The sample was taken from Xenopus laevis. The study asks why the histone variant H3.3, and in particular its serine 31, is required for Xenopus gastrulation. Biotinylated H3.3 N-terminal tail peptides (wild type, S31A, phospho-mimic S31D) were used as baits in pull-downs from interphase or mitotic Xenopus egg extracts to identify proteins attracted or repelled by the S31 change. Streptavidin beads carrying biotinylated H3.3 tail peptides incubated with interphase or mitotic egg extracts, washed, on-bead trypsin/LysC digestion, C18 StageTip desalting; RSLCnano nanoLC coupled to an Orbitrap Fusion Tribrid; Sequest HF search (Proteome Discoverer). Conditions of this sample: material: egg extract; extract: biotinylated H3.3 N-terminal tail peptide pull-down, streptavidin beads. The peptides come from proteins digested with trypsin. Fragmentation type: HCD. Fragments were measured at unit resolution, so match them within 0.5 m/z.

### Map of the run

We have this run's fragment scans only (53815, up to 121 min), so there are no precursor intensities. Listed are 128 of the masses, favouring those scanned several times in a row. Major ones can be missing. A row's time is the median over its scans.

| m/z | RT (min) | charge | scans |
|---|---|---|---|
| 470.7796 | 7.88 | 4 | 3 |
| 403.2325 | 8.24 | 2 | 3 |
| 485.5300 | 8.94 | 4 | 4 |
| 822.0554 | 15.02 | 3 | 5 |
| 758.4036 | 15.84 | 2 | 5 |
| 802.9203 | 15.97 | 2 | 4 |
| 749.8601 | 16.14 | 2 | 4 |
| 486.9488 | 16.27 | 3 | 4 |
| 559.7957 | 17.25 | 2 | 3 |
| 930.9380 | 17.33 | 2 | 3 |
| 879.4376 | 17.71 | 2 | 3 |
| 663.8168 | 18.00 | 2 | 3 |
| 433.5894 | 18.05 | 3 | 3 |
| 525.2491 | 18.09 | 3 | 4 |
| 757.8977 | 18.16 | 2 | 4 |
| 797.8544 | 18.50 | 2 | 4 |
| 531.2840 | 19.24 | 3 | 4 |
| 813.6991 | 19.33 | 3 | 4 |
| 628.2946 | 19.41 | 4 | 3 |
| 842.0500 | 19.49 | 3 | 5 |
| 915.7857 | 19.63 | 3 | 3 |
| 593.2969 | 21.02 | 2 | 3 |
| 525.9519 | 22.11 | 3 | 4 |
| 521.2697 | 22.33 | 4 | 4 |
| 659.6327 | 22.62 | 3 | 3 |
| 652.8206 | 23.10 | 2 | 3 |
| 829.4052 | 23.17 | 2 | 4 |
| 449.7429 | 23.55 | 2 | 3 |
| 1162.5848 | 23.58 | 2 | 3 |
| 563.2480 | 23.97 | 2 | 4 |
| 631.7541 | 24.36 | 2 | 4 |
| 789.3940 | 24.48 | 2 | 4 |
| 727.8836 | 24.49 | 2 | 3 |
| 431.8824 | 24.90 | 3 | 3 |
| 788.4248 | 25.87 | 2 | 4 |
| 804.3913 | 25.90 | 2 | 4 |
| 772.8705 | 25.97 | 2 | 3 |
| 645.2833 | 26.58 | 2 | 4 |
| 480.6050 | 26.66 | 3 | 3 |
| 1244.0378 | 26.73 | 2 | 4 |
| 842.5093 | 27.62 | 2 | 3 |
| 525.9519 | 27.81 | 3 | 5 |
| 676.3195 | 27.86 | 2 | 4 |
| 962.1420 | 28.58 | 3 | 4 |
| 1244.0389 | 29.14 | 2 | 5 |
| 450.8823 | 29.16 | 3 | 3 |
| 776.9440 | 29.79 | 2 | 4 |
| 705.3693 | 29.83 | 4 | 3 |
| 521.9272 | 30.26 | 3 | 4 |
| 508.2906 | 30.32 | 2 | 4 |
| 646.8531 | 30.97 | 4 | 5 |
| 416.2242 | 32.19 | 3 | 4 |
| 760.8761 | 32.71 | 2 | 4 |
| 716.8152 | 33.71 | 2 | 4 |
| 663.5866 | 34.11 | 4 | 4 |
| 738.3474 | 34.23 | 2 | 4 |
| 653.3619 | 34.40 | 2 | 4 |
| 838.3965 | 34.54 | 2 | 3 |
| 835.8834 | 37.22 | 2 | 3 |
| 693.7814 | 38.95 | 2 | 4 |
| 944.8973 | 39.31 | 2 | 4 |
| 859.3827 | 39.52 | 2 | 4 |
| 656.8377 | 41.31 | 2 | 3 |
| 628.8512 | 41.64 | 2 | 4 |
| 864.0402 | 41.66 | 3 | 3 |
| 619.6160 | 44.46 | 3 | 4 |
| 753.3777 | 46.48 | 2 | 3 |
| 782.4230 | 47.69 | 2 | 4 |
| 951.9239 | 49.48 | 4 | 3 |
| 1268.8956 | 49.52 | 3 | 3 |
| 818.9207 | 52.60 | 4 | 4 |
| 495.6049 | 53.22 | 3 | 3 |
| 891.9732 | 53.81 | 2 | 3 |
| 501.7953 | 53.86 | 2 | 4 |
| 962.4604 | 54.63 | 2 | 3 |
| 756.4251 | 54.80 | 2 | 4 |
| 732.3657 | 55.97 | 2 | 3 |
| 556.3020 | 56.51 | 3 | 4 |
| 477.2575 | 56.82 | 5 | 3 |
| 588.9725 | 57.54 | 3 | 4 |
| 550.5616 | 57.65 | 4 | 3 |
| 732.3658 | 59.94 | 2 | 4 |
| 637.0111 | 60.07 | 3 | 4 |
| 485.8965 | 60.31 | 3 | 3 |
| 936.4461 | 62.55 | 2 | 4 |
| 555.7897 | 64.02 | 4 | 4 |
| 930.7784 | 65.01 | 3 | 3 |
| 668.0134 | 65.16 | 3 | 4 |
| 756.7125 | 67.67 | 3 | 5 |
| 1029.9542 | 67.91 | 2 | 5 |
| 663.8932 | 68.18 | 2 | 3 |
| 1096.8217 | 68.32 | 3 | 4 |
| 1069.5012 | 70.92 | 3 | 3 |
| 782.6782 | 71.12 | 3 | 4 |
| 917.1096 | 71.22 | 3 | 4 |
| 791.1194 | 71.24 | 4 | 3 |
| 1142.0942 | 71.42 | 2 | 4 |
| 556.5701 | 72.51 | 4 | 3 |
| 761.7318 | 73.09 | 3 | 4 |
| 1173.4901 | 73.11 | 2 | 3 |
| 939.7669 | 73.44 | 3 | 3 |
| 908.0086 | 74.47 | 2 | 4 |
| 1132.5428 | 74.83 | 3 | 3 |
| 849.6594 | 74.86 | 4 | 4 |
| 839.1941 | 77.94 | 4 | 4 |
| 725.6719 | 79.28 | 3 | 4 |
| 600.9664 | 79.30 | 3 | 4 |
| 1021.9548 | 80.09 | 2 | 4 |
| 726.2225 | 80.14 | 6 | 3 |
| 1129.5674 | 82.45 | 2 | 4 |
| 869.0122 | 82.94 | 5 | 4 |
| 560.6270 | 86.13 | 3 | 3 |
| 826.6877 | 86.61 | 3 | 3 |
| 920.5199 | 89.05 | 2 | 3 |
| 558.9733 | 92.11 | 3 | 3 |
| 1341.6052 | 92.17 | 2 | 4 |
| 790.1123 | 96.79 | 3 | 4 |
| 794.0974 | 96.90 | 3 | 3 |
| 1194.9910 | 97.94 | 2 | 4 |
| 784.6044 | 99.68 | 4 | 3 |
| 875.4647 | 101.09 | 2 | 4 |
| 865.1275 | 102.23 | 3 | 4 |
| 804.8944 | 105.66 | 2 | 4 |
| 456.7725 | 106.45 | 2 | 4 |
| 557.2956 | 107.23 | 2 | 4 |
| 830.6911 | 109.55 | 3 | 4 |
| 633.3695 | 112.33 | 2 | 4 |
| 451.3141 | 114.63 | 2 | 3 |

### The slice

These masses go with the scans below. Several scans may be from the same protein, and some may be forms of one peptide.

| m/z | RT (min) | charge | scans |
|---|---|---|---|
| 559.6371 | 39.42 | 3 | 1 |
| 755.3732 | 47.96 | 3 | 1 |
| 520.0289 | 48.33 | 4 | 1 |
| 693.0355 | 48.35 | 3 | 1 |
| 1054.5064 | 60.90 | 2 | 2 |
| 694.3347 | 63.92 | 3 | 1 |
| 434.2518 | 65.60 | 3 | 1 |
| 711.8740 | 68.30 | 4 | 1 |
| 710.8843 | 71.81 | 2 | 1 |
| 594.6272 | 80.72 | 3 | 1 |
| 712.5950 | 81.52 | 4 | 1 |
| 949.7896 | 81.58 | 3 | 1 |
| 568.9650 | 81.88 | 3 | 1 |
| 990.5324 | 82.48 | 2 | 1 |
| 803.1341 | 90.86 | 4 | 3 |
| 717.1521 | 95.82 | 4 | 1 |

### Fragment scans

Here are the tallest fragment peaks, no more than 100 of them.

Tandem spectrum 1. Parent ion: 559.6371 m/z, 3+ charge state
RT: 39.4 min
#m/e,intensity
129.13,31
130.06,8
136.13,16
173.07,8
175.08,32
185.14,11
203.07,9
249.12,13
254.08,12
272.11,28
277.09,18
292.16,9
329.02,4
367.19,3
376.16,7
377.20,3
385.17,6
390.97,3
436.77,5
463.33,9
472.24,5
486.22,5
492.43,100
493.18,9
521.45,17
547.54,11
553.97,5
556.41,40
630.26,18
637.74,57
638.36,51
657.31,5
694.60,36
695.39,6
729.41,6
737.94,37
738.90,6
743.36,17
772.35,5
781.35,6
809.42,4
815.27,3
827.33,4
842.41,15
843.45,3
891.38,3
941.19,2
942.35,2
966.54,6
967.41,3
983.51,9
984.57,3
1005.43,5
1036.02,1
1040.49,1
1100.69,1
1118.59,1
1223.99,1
Matches:
1. DSSLYKPALEELRR (prob. 0.99)
From: a variant or close relative of 26S proteasome non-ATPase regulatory subunit 2 (XELAEV_18027426mg, A0A974HKA0)
Peak labels: y1 = 175.08 | y6 = 815.27 | y8 = 983.51 | y8^2 = 492.43 | y9^2 = 556.41 | y10^2 = 637.74 | y11^2 = 694.60 | y11^3 = 463.33 | y12^2 = 737.94 | y13^2 = 781.35 | y13^3 = 521.45 | b2 = 203.07 | y8-NH3 = 966.54 | y9-H2O^2 = 547.54 | b2-H2O = 185.14 | b3-H2O = 272.11 | b4-H2O = 385.17 | b13-NH3^2 or b13-H2O^2 = 743.36 | parent-H2O^3 = 553.97 | immonium Y = 136.13 | y8-NH3 13C = 967.41 | y8 13C = 984.57

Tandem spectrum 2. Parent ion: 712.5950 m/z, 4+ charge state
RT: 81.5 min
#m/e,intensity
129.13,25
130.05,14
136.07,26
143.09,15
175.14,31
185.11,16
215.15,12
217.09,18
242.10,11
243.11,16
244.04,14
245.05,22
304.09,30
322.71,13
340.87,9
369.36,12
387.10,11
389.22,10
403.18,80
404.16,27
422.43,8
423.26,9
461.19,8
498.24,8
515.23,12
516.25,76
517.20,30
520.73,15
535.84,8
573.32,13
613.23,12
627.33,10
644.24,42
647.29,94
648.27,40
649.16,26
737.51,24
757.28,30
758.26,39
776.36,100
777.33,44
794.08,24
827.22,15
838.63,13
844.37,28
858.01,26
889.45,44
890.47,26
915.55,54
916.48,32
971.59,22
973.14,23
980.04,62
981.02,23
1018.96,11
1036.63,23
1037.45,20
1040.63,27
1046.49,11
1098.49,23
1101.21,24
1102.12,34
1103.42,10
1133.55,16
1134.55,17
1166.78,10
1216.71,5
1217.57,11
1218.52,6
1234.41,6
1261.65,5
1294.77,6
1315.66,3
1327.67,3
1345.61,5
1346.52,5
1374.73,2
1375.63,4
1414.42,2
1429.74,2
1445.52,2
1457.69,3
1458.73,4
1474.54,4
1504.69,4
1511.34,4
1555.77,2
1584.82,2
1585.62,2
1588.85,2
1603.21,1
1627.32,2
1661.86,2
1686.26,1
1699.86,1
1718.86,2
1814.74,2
Matches:
1. KEEQELSEEDKQLQDELEMLVER (prob. 0.99)
From: 26S proteasome non-ATPase regulatory subunit 2 (XELAEV_18027426mg, A0A974HKA0)
Peak labels: y1 = 175.14 | y2 = 304.09 | y3 = 403.18 | y4 = 516.25 | y5 = 647.29 | y6 = 776.36 | y7 = 889.45 | y9 = 1133.55 | y10 = 1261.65 | y11 = 1374.73 | y17^2 = 1046.49 | b3 = 387.10 | b4 = 515.23 | b5 = 644.24 | b5^2 = 322.71 | b6 = 757.28 | b7 = 844.37 | b10 = 1217.57 | b11 = 1345.61 | b12^2 = 737.51 | b13^2 = 794.08 | b14^2 = 858.01 | b15^2 = 915.55 | b16^2 = 980.04 | b17^2 = 1036.63 | b18^2 = 1101.21 | b19^2 or y19^2 = 1166.78 | y3 13C = 404.16 | y4 13C = 517.20 | y5 13C = 648.27 | y6 13C = 777.33 | y7 13C = 890.47 | b10 13C = 1218.52

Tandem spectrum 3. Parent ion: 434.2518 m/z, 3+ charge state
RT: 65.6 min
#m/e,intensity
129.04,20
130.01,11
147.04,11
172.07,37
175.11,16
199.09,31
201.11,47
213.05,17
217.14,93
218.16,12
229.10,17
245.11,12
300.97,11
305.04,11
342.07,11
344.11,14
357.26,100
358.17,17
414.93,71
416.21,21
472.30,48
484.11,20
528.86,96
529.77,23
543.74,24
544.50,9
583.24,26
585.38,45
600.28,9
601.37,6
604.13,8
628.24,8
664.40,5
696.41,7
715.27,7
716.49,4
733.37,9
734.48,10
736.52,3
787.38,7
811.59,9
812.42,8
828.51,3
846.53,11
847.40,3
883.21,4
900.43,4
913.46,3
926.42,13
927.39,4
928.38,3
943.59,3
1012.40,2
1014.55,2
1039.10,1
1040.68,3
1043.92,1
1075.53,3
Matches:
1. MLLDDIVLRGR (prob. 0.99)
From: KH-type splicing regulatory protein S homeolog isoform X1 (khsrp.S, A0A8J0U2Y3)
Peak labels: y1 = 175.11 | y5 = 600.28 | y5^2 = 300.97 | y5^3 = 201.11 | y6^2 = 357.26 | y7 = 828.51 | y7^2 = 414.93 | y8 = 943.59 | y8^2 = 472.30 | y9^2 = 528.86 | y10^2 = 585.38 | b2 = 245.11 | b8 = 913.46 | y6-NH3 = 696.41 | b6-H2O^2 = 342.07 | a2 = 217.14

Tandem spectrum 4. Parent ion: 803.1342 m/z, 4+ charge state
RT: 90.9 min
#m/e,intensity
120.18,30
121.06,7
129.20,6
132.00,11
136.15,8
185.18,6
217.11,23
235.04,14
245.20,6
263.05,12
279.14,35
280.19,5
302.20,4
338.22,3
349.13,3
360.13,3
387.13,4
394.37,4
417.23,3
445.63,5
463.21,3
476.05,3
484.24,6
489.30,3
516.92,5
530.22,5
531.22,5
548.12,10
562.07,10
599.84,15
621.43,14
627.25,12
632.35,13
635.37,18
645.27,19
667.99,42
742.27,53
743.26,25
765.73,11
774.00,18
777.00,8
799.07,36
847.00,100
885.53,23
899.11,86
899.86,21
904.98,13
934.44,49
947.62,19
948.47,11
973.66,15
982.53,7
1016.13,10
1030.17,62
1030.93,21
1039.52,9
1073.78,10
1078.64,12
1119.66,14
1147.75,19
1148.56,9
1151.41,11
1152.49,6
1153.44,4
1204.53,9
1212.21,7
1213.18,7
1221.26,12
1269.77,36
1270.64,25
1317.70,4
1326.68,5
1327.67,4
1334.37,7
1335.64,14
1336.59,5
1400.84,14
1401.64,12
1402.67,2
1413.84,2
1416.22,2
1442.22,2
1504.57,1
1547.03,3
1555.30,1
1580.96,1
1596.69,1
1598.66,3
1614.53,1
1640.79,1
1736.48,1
Matches:
1. FDPFGPIGSGRPRPDPDHLPPPGYDDMFL (prob. 0.99)
From: Proteasome inhibitor PI31 subunit (psmf1.L, Q5XGW2)
Peak labels: y1 = 132.00 | y2 = 279.14 | y10 = 1151.41 | b2 = 263.05 | b3 = 360.13 | b15 = 1596.69 | b16^2 = 847.00 | b17^2 = 904.98 | b18^2 = 973.66 | b19^2 = 1030.17 | b20^2 = 1078.64 | b23^2 = 1204.53 | b26^2 = 1400.84 | b26^3 = 934.44 | y17-H2O^2 = 982.53 | b2-H2O = 245.20 | b4-H2O = 489.30 | b25-H2O^2 = 1334.37 | a2 = 235.04 | immonium F = 120.18 | immonium Y = 136.15 | y10 13C = 1152.49

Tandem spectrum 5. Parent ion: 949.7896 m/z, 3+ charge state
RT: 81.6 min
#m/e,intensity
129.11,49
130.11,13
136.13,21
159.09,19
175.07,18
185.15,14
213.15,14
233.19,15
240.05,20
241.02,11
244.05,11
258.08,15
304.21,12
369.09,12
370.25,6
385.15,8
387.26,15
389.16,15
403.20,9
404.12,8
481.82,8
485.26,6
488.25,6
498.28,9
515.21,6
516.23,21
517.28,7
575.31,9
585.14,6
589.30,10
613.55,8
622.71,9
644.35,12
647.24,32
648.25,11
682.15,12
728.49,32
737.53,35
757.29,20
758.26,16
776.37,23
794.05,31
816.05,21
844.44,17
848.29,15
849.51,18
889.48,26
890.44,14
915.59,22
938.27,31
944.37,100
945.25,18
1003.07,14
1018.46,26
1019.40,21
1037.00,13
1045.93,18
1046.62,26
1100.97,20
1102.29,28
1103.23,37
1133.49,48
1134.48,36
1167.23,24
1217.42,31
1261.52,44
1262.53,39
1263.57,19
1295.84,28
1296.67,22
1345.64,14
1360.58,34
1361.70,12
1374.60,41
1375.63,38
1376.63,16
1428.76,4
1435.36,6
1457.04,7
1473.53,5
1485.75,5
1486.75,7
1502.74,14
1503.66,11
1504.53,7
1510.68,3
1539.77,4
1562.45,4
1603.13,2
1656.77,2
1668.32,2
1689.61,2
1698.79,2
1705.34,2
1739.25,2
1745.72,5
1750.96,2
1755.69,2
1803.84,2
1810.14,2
The same neutral mass as scan 2, in a different charge state and at about the same time. Shared peaks include that scan's y3, y4, y5, y6, y7, y9, y10 and y11.
Matches:
1. KEEQELSEEDKQLQDELEMLVER (prob. 0.99)
From: 26S proteasome non-ATPase regulatory subunit 2 (XELAEV_18027426mg, A0A974HKA0)
Peak labels: y1 = 175.07 | y2 = 304.21 | y3 = 403.20 | y4 = 516.23 | y5 = 647.24 | y6 = 776.37 | y7 = 889.48 | y8 = 1018.46 | y9 = 1133.49 | y10 = 1261.52 | y11 = 1374.60 | y12 = 1502.74 | y13^2 = 816.05 | y14 = 1745.72 | y15^2 = 938.27 | y17^2 = 1045.93 | y19^2 = 1167.23 | y21^2 = 1295.84 | y22^2 = 1360.58 | b2 = 258.08 | b4 = 515.21 | b5 = 644.35 | b6 = 757.29 | b7 = 844.44 | b10 = 1217.42 | b11 = 1345.64 | b12 = 1473.53 | b12^2 = 737.53 | b13^2 = 794.05 | b15^2 = 915.59 | b18^2 = 1100.97 | y3-H2O = 385.15 | b2-H2O = 240.05 | b3-H2O = 369.09 | y4-H2O or b4-NH3 = 498.28 | b9 or y18^2 = 1102.29 | y4 13C = 517.28 | y5 13C = 648.25 | y7 13C = 890.44 | y8 13C = 1019.40 | y9 13C = 1134.48 | y10 13C = 1262.53 | y11 13C = 1375.63 | y12 13C = 1503.66

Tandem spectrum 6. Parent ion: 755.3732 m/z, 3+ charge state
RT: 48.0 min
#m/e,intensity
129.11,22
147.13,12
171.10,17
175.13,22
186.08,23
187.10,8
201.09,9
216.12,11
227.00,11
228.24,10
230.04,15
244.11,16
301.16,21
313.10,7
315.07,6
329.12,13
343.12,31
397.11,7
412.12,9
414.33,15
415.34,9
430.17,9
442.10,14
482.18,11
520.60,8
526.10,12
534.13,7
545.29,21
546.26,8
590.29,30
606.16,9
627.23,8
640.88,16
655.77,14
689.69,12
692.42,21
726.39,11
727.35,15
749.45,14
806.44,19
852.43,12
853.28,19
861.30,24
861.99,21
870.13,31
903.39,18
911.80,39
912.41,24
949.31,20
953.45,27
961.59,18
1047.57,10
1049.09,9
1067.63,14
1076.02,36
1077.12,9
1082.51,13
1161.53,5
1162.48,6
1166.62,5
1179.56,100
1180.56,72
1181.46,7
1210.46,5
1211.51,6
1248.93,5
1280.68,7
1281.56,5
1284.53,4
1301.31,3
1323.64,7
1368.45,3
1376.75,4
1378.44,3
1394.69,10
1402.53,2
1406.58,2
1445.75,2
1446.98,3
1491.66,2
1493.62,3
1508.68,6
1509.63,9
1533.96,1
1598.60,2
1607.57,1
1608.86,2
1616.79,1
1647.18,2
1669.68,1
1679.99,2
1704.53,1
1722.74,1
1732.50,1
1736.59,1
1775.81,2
Matches:
1. IGGDVTGGVNNTPEFNFGGQKR (prob. 0.99)
From: KH-type splicing regulatory protein S homeolog isoform X1 (khsrp.S, A0A8J0U2Y3)
Peak labels: y1 = 175.13 | y3^2 = 216.12 | y5 = 545.29 | y6 = 692.42 | y7 = 806.44 | y8 = 953.45 | y9 = 1082.51 | y10 = 1179.56 | y10^2 = 590.29 | y11 = 1280.68 | y11^2 = 640.88 | y12 = 1394.69 | y13 = 1508.68 | y16^2 = 861.30 | y17^2 = 911.80 | y18^2 = 961.59 | y20^2 = 1047.57 | y21^2 = 1076.02 | b2 = 171.10 | b4 = 343.12 | b5 = 442.10 | y10-H2O = 1161.53 | y10-NH3 = 1162.48 | y12-H2O = 1376.75 | b12-H2O^2 = 534.13 | a4 = 315.07 | b10-H2O or y16-H2O^2 = 852.43 | y17-NH3^2 or y17-H2O^2 = 903.39 | parent-H2O^3 = 749.45 | y5 13C = 546.26 | y10 13C = 1180.56 | y11 13C = 1281.56

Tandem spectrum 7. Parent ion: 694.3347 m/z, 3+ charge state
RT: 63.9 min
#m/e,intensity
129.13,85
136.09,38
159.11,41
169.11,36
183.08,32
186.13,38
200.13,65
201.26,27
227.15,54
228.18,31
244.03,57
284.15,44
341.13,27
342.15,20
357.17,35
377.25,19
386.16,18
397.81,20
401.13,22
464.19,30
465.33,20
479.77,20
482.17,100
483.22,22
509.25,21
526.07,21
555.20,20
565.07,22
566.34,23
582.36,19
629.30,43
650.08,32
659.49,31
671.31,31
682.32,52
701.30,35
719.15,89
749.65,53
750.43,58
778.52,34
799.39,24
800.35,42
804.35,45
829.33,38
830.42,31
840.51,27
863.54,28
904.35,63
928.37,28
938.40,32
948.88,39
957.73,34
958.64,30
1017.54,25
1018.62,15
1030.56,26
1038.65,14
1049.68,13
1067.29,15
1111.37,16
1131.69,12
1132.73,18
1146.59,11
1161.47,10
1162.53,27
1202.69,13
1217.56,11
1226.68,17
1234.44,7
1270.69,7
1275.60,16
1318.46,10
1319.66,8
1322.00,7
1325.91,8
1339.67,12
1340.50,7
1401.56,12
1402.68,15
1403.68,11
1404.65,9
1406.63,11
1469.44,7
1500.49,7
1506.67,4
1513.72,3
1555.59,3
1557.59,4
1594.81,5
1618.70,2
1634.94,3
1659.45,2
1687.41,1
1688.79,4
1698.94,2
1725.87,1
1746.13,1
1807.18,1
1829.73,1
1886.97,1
Matches:
1. GQGPWGPPGGEMTFSIPTHK (prob. 0.90)
From: KH-type splicing regulatory protein S homeolog isoform X1 (khsrp.S, A0A8J0U2Y3)
Peak labels: y2 = 284.15 | y4 = 482.17 | y6 = 682.32 | y7 = 829.33 | y10^3 = 397.81 | y13 = 1401.56 | y13^2 = 701.30 | y14^2 = 749.65 | y15 = 1555.59 | y15^2 = 778.52 | y18^2 = 948.88 | b2 = 186.13 | b5 = 526.07 | b16^2 = 800.35 | y1-H2O = 129.13 | y4-H2O = 464.19 | b5-NH3 = 509.25 | b13-H2O = 1234.44 | a6 = 555.20 | immonium W = 159.11 | y4 13C = 483.22

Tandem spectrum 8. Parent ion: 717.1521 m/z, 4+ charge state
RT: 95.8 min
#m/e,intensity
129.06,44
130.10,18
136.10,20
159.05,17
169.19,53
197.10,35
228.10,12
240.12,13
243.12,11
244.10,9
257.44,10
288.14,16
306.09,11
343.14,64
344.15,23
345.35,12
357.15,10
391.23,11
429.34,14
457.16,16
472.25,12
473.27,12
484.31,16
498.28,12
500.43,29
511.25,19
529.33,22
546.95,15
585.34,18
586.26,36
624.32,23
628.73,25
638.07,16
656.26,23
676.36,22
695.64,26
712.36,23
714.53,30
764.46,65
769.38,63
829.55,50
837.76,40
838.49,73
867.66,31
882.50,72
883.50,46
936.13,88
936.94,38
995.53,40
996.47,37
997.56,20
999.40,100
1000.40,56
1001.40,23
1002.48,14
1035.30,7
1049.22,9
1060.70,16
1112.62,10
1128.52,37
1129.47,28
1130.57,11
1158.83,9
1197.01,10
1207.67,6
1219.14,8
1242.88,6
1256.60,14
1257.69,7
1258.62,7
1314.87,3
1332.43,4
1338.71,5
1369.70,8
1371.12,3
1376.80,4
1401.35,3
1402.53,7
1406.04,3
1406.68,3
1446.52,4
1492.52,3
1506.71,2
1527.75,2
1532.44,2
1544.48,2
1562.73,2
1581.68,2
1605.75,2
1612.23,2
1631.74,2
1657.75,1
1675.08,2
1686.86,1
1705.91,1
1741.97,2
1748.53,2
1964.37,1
Matches:
1. GLLDKELILPVFGTLKEPGTNTWPAR (prob. 0.99)
From: Proteasome inhibitor PI31 subunit (psmf1.L, Q5XGW2)
Peak labels: y3 = 343.14 | y4 = 529.33 | y9 = 999.40 | y9^2 = 500.43 | y10 = 1128.52 | y11 = 1256.60 | y11^2 = 628.73 | y12 = 1369.70 | y14 = 1527.75 | y14^2 = 764.46 | y15^2 = 837.76 | y17^2 = 936.13 | y17^3 = 624.32 | y19^2 = 1049.22 | b6 = 656.26 | b7 = 769.38 | b8 = 882.50 | b9 = 995.53 | b9^2 = 498.28 | b10^2 = 546.95 | b12 = 1338.71 | y2-H2O = 228.10 | y4-H2O = 511.25 | immonium W = 159.05 | b8 13C = 883.50 | y9 13C = 1000.40 | y10 13C = 1129.47 | y11 13C = 1257.69

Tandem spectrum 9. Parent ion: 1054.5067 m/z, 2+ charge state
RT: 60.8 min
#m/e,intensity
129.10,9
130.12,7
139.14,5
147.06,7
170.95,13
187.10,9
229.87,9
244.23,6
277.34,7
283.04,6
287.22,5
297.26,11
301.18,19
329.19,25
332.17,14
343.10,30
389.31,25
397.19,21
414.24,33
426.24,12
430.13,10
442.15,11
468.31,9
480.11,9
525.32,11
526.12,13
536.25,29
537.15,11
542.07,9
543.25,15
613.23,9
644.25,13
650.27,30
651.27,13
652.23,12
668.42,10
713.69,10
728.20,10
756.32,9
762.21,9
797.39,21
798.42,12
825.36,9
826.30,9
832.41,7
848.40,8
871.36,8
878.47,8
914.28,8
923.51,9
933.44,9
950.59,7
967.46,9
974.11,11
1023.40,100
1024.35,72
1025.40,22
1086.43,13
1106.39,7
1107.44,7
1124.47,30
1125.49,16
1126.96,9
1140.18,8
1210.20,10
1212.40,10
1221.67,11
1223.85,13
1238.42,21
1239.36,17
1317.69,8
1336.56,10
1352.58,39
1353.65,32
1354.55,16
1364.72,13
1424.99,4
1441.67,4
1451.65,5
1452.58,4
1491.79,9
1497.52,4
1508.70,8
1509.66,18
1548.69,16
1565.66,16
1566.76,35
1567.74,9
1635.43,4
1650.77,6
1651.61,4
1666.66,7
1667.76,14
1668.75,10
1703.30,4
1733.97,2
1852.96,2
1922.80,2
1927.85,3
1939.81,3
Compared with scan 6, this peptide measures about 156.10 Da lighter. Recurring here: scan 6's b2, b4 and b5. Shifted by that mass: that scan's y6 to 536.25 (y5 here), y7 to 650.27 (y6 here), y8 to 797.39 (y7 here), y10 to 1023.40 (y9 here), y11 to 1124.47 (y10 here).
Matches:
1. IGGDVTGGVNNTPEFNFGGQK (prob. 0.99)
From: KH-type splicing regulatory protein S homeolog isoform X1 (khsrp.S, A0A8J0U2Y3)
Peak labels: y1 = 147.06 | y3 = 332.17 | y5 = 536.25 | y6 = 650.27 | y7 = 797.39 | y9 = 1023.40 | y10 = 1124.47 | y11 = 1238.42 | y12 = 1352.58 | y13 = 1451.65 | y14 = 1508.70 | y15 = 1565.66 | y16 = 1666.66 | b2 = 170.95 | b4 = 343.10 | b5 = 442.15 | b6 = 543.25 | b9 = 756.32 | y1-H2O = 129.10 | y10-H2O = 1106.39 | y10-NH3 = 1107.44 | y15-NH3 = 1548.69 | b6-H2O = 525.32 | b11-NH3 = 967.46 | b15-NH3 = 1441.67 | a5 = 414.24 | y5 13C = 537.15 | y6 13C = 651.27 | y7 13C = 798.42 | y9 13C = 1024.35 | y10 13C = 1125.49 | y11 13C = 1239.36 | y12 13C = 1353.65 | y13 13C = 1452.58

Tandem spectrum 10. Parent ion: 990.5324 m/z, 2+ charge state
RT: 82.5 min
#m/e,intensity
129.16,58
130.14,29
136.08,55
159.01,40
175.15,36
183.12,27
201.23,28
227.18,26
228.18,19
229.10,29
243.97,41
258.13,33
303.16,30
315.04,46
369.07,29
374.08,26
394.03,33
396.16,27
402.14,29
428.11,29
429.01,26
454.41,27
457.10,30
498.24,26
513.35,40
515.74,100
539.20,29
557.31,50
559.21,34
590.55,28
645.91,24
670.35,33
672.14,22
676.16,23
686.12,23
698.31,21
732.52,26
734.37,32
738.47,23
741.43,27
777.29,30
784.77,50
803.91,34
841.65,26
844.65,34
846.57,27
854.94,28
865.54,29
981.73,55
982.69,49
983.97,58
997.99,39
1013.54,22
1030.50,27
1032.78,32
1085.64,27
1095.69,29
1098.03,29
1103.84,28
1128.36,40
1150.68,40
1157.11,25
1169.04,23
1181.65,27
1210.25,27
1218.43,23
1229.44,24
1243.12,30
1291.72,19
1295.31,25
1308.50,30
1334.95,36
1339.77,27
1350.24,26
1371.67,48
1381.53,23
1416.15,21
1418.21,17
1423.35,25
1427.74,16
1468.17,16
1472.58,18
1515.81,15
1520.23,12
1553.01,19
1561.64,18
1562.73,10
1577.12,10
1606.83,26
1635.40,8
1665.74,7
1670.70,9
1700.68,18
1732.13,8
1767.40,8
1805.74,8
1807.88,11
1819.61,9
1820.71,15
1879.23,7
Matches:
1. ISNLLMYDAVTSDILRR (prob. 0.99)
From: Translation initiation factor eIF2B subunit epsilon (eif2b5.S, A0A974CRK6)
Peak labels: y1 = 175.15 | y4 = 557.31 | y9 = 1030.50 | y9^2 = 515.74 | y13^2 = 777.29 | y14 = 1665.74 | b2 = 201.23 | b3 = 315.04 | b4 = 428.11 | b16 = 1805.74 | y4-H2O = 539.20 | y6-H2O = 741.43 | y9-NH3 = 1013.54 | b2-H2O = 183.12 | a5 = 513.35 | b6 or y5 = 672.14 | b12 or y11 = 1308.50 | parent-H2O^2 = 981.73 | immonium Y = 136.08

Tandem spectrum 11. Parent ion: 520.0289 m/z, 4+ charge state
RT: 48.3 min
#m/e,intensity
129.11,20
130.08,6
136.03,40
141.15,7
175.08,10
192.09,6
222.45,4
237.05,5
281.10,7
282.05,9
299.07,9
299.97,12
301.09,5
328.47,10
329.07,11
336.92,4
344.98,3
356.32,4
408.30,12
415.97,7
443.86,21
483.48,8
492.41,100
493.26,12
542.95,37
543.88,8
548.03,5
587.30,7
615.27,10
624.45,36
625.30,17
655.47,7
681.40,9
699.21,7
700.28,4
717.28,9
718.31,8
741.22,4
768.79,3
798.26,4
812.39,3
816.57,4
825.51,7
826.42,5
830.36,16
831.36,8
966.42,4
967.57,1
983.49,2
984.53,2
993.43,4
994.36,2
Matches:
1. LGEKDSSLYTPALEELRR (prob. 0.99)
From: 26S proteasome non-ATPase regulatory subunit 2 (XELAEV_18027426mg, A0A974HKA0)
Peak labels: y1 = 175.08 | y6^2 = 408.30 | y7^2 = 443.86 | y8 = 983.49 | y8^2 = 492.41 | y9^2 = 542.95 | y10^2 = 624.45 | y14^2 = 825.51 | b3 = 299.97 | b7 = 717.28 | b8 = 830.36 | b9 = 993.43 | y6-NH3 = 798.26 | y8-NH3 = 966.42 | y10-H2O^2 = 615.27 | b3-H2O = 282.05 | b7-H2O = 699.21 | b8-H2O = 812.39 | immonium Y = 136.03 | b8 13C = 831.36 | y8-NH3 13C = 967.57 | b9 13C = 994.36

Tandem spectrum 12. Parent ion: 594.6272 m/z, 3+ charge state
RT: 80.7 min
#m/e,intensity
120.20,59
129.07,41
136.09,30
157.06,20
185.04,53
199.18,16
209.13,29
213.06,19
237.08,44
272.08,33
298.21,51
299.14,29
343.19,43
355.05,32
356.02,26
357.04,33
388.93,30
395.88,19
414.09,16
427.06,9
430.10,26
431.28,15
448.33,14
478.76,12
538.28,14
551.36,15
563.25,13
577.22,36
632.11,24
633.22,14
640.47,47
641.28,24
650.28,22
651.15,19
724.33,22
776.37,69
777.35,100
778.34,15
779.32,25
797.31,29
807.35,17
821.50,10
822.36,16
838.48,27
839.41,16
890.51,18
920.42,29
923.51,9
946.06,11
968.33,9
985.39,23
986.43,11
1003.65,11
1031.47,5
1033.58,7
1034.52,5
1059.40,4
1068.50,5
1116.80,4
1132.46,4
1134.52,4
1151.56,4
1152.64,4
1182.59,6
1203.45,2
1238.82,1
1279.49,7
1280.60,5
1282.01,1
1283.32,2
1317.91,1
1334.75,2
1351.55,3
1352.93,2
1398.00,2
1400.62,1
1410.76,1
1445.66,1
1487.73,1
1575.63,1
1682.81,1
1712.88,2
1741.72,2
Matches:
1. HVPNDSFFNFFSPVK (prob. 0.99)
From: Nucleosome assembly protein 1-like 4 isoform X1 (nap1l4.S, A0A8J0V1H0)
Peak labels: y3 = 343.19 | y5 = 577.22 | y6 = 724.33 | y7 = 838.48 | y8 = 985.39 | y9 = 1132.46 | y11 = 1334.75 | b2 = 237.08 | b4 = 448.33 | b5 = 563.25 | b6 = 650.28 | b7 = 797.31 | y1-H2O = 129.07 | b7-H2O = 779.32 | a2 = 209.13 | y4 or b4-H2O = 430.10 | immonium F = 120.20 | y7 13C = 839.41 | y8 13C = 986.43

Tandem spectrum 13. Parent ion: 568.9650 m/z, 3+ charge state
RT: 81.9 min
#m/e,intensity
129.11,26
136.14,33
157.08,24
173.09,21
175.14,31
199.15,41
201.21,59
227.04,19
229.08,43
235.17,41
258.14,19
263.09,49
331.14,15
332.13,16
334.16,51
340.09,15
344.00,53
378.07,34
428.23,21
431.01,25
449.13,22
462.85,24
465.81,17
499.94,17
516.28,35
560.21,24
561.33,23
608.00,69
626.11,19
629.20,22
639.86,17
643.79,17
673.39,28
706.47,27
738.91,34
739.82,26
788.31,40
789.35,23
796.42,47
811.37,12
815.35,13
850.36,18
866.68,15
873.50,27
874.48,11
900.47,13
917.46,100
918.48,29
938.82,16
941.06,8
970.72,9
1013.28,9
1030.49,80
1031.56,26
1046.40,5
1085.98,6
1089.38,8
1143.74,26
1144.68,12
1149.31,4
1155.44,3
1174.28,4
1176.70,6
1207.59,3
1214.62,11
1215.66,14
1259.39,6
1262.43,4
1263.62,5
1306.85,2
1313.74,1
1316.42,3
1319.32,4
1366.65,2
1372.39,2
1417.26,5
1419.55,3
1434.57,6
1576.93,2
Matches:
1. LDDFALLEDLEKQR (prob. 0.99)
From: Serine/threonine-protein kinase PRP4 homolog (prp4k.L, A0A974HG66)
Peak labels: y1 = 175.14 | y4 = 560.21 | y5 = 673.39 | y8 = 1030.49 | y9 = 1143.74 | y10 = 1214.62 | y10^2 = 608.00 | y12^2 = 738.91 | y13^2 = 796.42 | b2 = 229.08 | b3 = 344.00 | y1-H2O = 157.08 | a2 = 201.21 | y6 or b7 = 788.31 | y7 or b8 = 917.46 | y8 13C = 1031.56 | y9 13C = 1144.68

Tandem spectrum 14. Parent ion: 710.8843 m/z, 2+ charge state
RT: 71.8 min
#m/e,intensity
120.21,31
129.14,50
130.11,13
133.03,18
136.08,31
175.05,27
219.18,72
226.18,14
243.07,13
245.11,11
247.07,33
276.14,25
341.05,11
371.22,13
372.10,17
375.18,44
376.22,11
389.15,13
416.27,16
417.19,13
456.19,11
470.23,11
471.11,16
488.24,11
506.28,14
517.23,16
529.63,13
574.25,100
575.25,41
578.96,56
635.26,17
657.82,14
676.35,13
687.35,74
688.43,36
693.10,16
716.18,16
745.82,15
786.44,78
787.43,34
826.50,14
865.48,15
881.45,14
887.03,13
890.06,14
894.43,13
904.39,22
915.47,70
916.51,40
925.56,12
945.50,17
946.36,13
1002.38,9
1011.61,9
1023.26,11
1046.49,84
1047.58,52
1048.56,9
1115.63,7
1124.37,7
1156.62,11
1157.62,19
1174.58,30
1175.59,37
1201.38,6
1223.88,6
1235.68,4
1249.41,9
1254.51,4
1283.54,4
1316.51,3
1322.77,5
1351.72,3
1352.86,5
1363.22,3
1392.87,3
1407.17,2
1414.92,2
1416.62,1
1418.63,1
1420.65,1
Matches:
1. VFQMEVLGTLQR (prob. 0.99)
From: Translation initiation factor eIF2B subunit epsilon (eif2b5.S, A0A974CRK6)
Peak labels: y1 = 175.05 | y3 = 416.27 | y4 = 517.23 | y5 = 574.25 | y6 = 687.35 | y7 = 786.44 | y8 = 915.47 | y9 = 1046.49 | y10 = 1174.58 | b2 = 247.07 | b3 = 375.18 | b4 = 506.28 | b5 = 635.26 | b8 = 904.39 | y10-H2O = 1156.62 | y10-NH3 = 1157.62 | b4-H2O = 488.24 | a2 = 219.18 | immonium F = 120.21 | b3 13C = 376.22 | y5 13C = 575.25 | y6 13C = 688.43 | y7 13C = 787.43 | y8 13C = 916.51 | y9 13C = 1047.58

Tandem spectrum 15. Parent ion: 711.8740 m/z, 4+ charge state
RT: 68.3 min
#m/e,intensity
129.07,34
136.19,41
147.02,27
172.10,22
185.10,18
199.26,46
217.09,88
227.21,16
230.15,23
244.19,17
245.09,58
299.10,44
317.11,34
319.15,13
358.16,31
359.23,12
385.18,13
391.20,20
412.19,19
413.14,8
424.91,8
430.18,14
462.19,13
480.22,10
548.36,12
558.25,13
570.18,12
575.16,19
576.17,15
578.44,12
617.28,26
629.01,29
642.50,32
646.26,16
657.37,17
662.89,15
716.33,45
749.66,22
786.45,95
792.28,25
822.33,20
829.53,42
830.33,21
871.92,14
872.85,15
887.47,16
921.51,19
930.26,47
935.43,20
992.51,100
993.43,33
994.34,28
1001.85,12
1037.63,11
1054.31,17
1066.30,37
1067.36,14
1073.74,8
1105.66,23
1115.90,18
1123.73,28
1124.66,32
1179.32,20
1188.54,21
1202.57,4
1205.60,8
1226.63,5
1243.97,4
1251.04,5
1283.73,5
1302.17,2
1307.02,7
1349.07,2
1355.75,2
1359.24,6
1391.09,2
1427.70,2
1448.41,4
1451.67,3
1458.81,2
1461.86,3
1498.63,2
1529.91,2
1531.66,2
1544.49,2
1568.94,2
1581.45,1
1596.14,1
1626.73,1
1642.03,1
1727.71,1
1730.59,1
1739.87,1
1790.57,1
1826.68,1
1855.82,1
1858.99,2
Matches:
1. MILIQDGSQNTNMDKPLRIVGEPFK (prob. 0.99)
From: KH-type splicing regulatory protein S homeolog isoform X1 (khsrp.S, A0A8J0U2Y3)
Peak labels: y1 = 147.02 | y3 = 391.20 | y10^2 = 578.44 | y11 = 1283.73 | y11^2 = 642.50 | y13 = 1529.91 | y14^2 = 822.33 | y15^2 = 872.85 | y16 = 1858.99 | y16^2 = 930.26 | y18^2 = 1037.63 | y19^2 = 1066.30 | y20^2 = 1123.73 | y20^3 = 749.66 | y21^3 = 792.28 | y22^2 = 1243.97 | b2 = 245.09 | b3 = 358.16 | y1-H2O = 129.07 | a2 = 217.09

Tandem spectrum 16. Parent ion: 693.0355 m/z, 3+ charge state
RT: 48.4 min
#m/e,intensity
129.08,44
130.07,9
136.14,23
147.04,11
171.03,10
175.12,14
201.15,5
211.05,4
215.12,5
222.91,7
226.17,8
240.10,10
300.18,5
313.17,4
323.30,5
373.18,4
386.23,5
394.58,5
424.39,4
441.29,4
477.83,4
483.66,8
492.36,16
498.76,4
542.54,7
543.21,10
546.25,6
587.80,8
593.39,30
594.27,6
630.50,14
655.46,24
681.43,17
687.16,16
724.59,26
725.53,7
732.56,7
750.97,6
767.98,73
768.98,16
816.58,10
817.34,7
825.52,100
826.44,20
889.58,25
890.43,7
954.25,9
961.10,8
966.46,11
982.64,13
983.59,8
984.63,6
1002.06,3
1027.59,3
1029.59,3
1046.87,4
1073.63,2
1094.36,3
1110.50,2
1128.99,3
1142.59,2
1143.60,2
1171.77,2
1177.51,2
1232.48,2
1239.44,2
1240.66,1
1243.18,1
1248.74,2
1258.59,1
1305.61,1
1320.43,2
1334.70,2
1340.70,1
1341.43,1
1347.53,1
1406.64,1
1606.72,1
Same neutral mass as scan 11, in a different charge state and at about the same time. The peaks in common include that scan's b3, y1, y8^2 and y14^2.
Matches:
1. LGEKDSSLYTPALEELRR (prob. 0.99)
From: 26S proteasome non-ATPase regulatory subunit 2 (XELAEV_18027426mg, A0A974HKA0)
Peak labels: y1 = 175.12 | y3^2 = 222.91 | y8^2 = 492.36 | y12^2 = 724.59 | y13^2 = 767.98 | y14^2 = 825.52 | y15^2 = 889.58 | y15^3 = 593.39 | y16^2 = 954.25 | y17^2 = 982.64 | y17^3 = 655.46 | b2 = 171.03 | b3 = 300.18 | b5 = 543.21 | b10 = 1094.36 | y2-H2O = 313.17 | y8-NH3 = 966.46 | y14-H2O^2 = 816.58 | b6 or y16-H2O^3 = 630.50 | parent-H2O^3 = 687.16 | immonium Y = 136.14

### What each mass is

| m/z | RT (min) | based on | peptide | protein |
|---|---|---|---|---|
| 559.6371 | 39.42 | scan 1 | DSSLYKPALEELRR | a variant or close relative of 26S proteasome non-ATPase regulatory subunit 2 (A0A974HKA0) |
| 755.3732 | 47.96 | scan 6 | IGGDVTGGVNNTPEFNFGGQKR | khsrp.S |
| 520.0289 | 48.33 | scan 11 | LGEKDSSLYTPALEELRR | 26S proteasome non-ATPase regulatory subunit 2 (A0A974HKA0) |
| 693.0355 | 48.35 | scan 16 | LGEKDSSLYTPALEELRR | 26S proteasome non-ATPase regulatory subunit 2 (A0A974HKA0) |
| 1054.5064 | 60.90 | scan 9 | IGGDVTGGVNNTPEFNFGGQK | khsrp.S |
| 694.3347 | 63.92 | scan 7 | GQGPWGPPGGEMTFSIPTHK | khsrp.S |
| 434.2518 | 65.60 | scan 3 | MLLDDIVLRGR | khsrp.S |
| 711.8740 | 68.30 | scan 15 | MILIQDGSQNTNMDKPLRIVGEPFK | khsrp.S |
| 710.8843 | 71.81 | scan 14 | VFQMEVLGTLQR | eif2b5.S |
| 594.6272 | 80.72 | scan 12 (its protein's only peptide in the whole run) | HVPNDSFFNFFSPVK | nap1l4.S (rests on one peptide) |
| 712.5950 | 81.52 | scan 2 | KEEQELSEEDKQLQDELEMLVER | 26S proteasome non-ATPase regulatory subunit 2 (A0A974HKA0) |
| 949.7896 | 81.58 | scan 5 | KEEQELSEEDKQLQDELEMLVER | 26S proteasome non-ATPase regulatory subunit 2 (A0A974HKA0) |
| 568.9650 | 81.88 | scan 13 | LDDFALLEDLEKQR | prp4k.L |
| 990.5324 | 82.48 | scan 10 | ISNLLMYDAVTSDILRR | eif2b5.S |
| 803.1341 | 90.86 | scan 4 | FDPFGPIGSGRPRPDPDHLPPPGYDDMFL | psmf1.L |
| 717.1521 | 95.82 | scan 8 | GLLDKELILPVFGTLKEPGTNTWPAR | psmf1.L |

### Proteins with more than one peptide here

- Scans 1, 2, 5, 11 and 16: 3 peptides of 26S proteasome non-ATPase regulatory subunit 2 (XELAEV_18027426mg, A0A974HKA0) or of its close relatives.
- Scans 3, 6, 7, 9 and 15: 5 peptides of KH-type splicing regulatory protein S homeolog isoform X1 (khsrp.S, A0A8J0U2Y3). These scans cover residues 30-51, 155-165, 215-239 and 369-388 of its 673 residues.
- Scans 4 and 8: 2 peptides of Proteasome inhibitor PI31 subunit (psmf1.L, Q5XGW2). These scans cover residues 132-157 and 235-263 of its 263 residues.
- Scans 10 and 14: 2 peptides of Translation initiation factor eIF2B subunit epsilon (eif2b5.S, A0A974CRK6). These scans cover residues 277-293 and 528-539 of its 697 residues.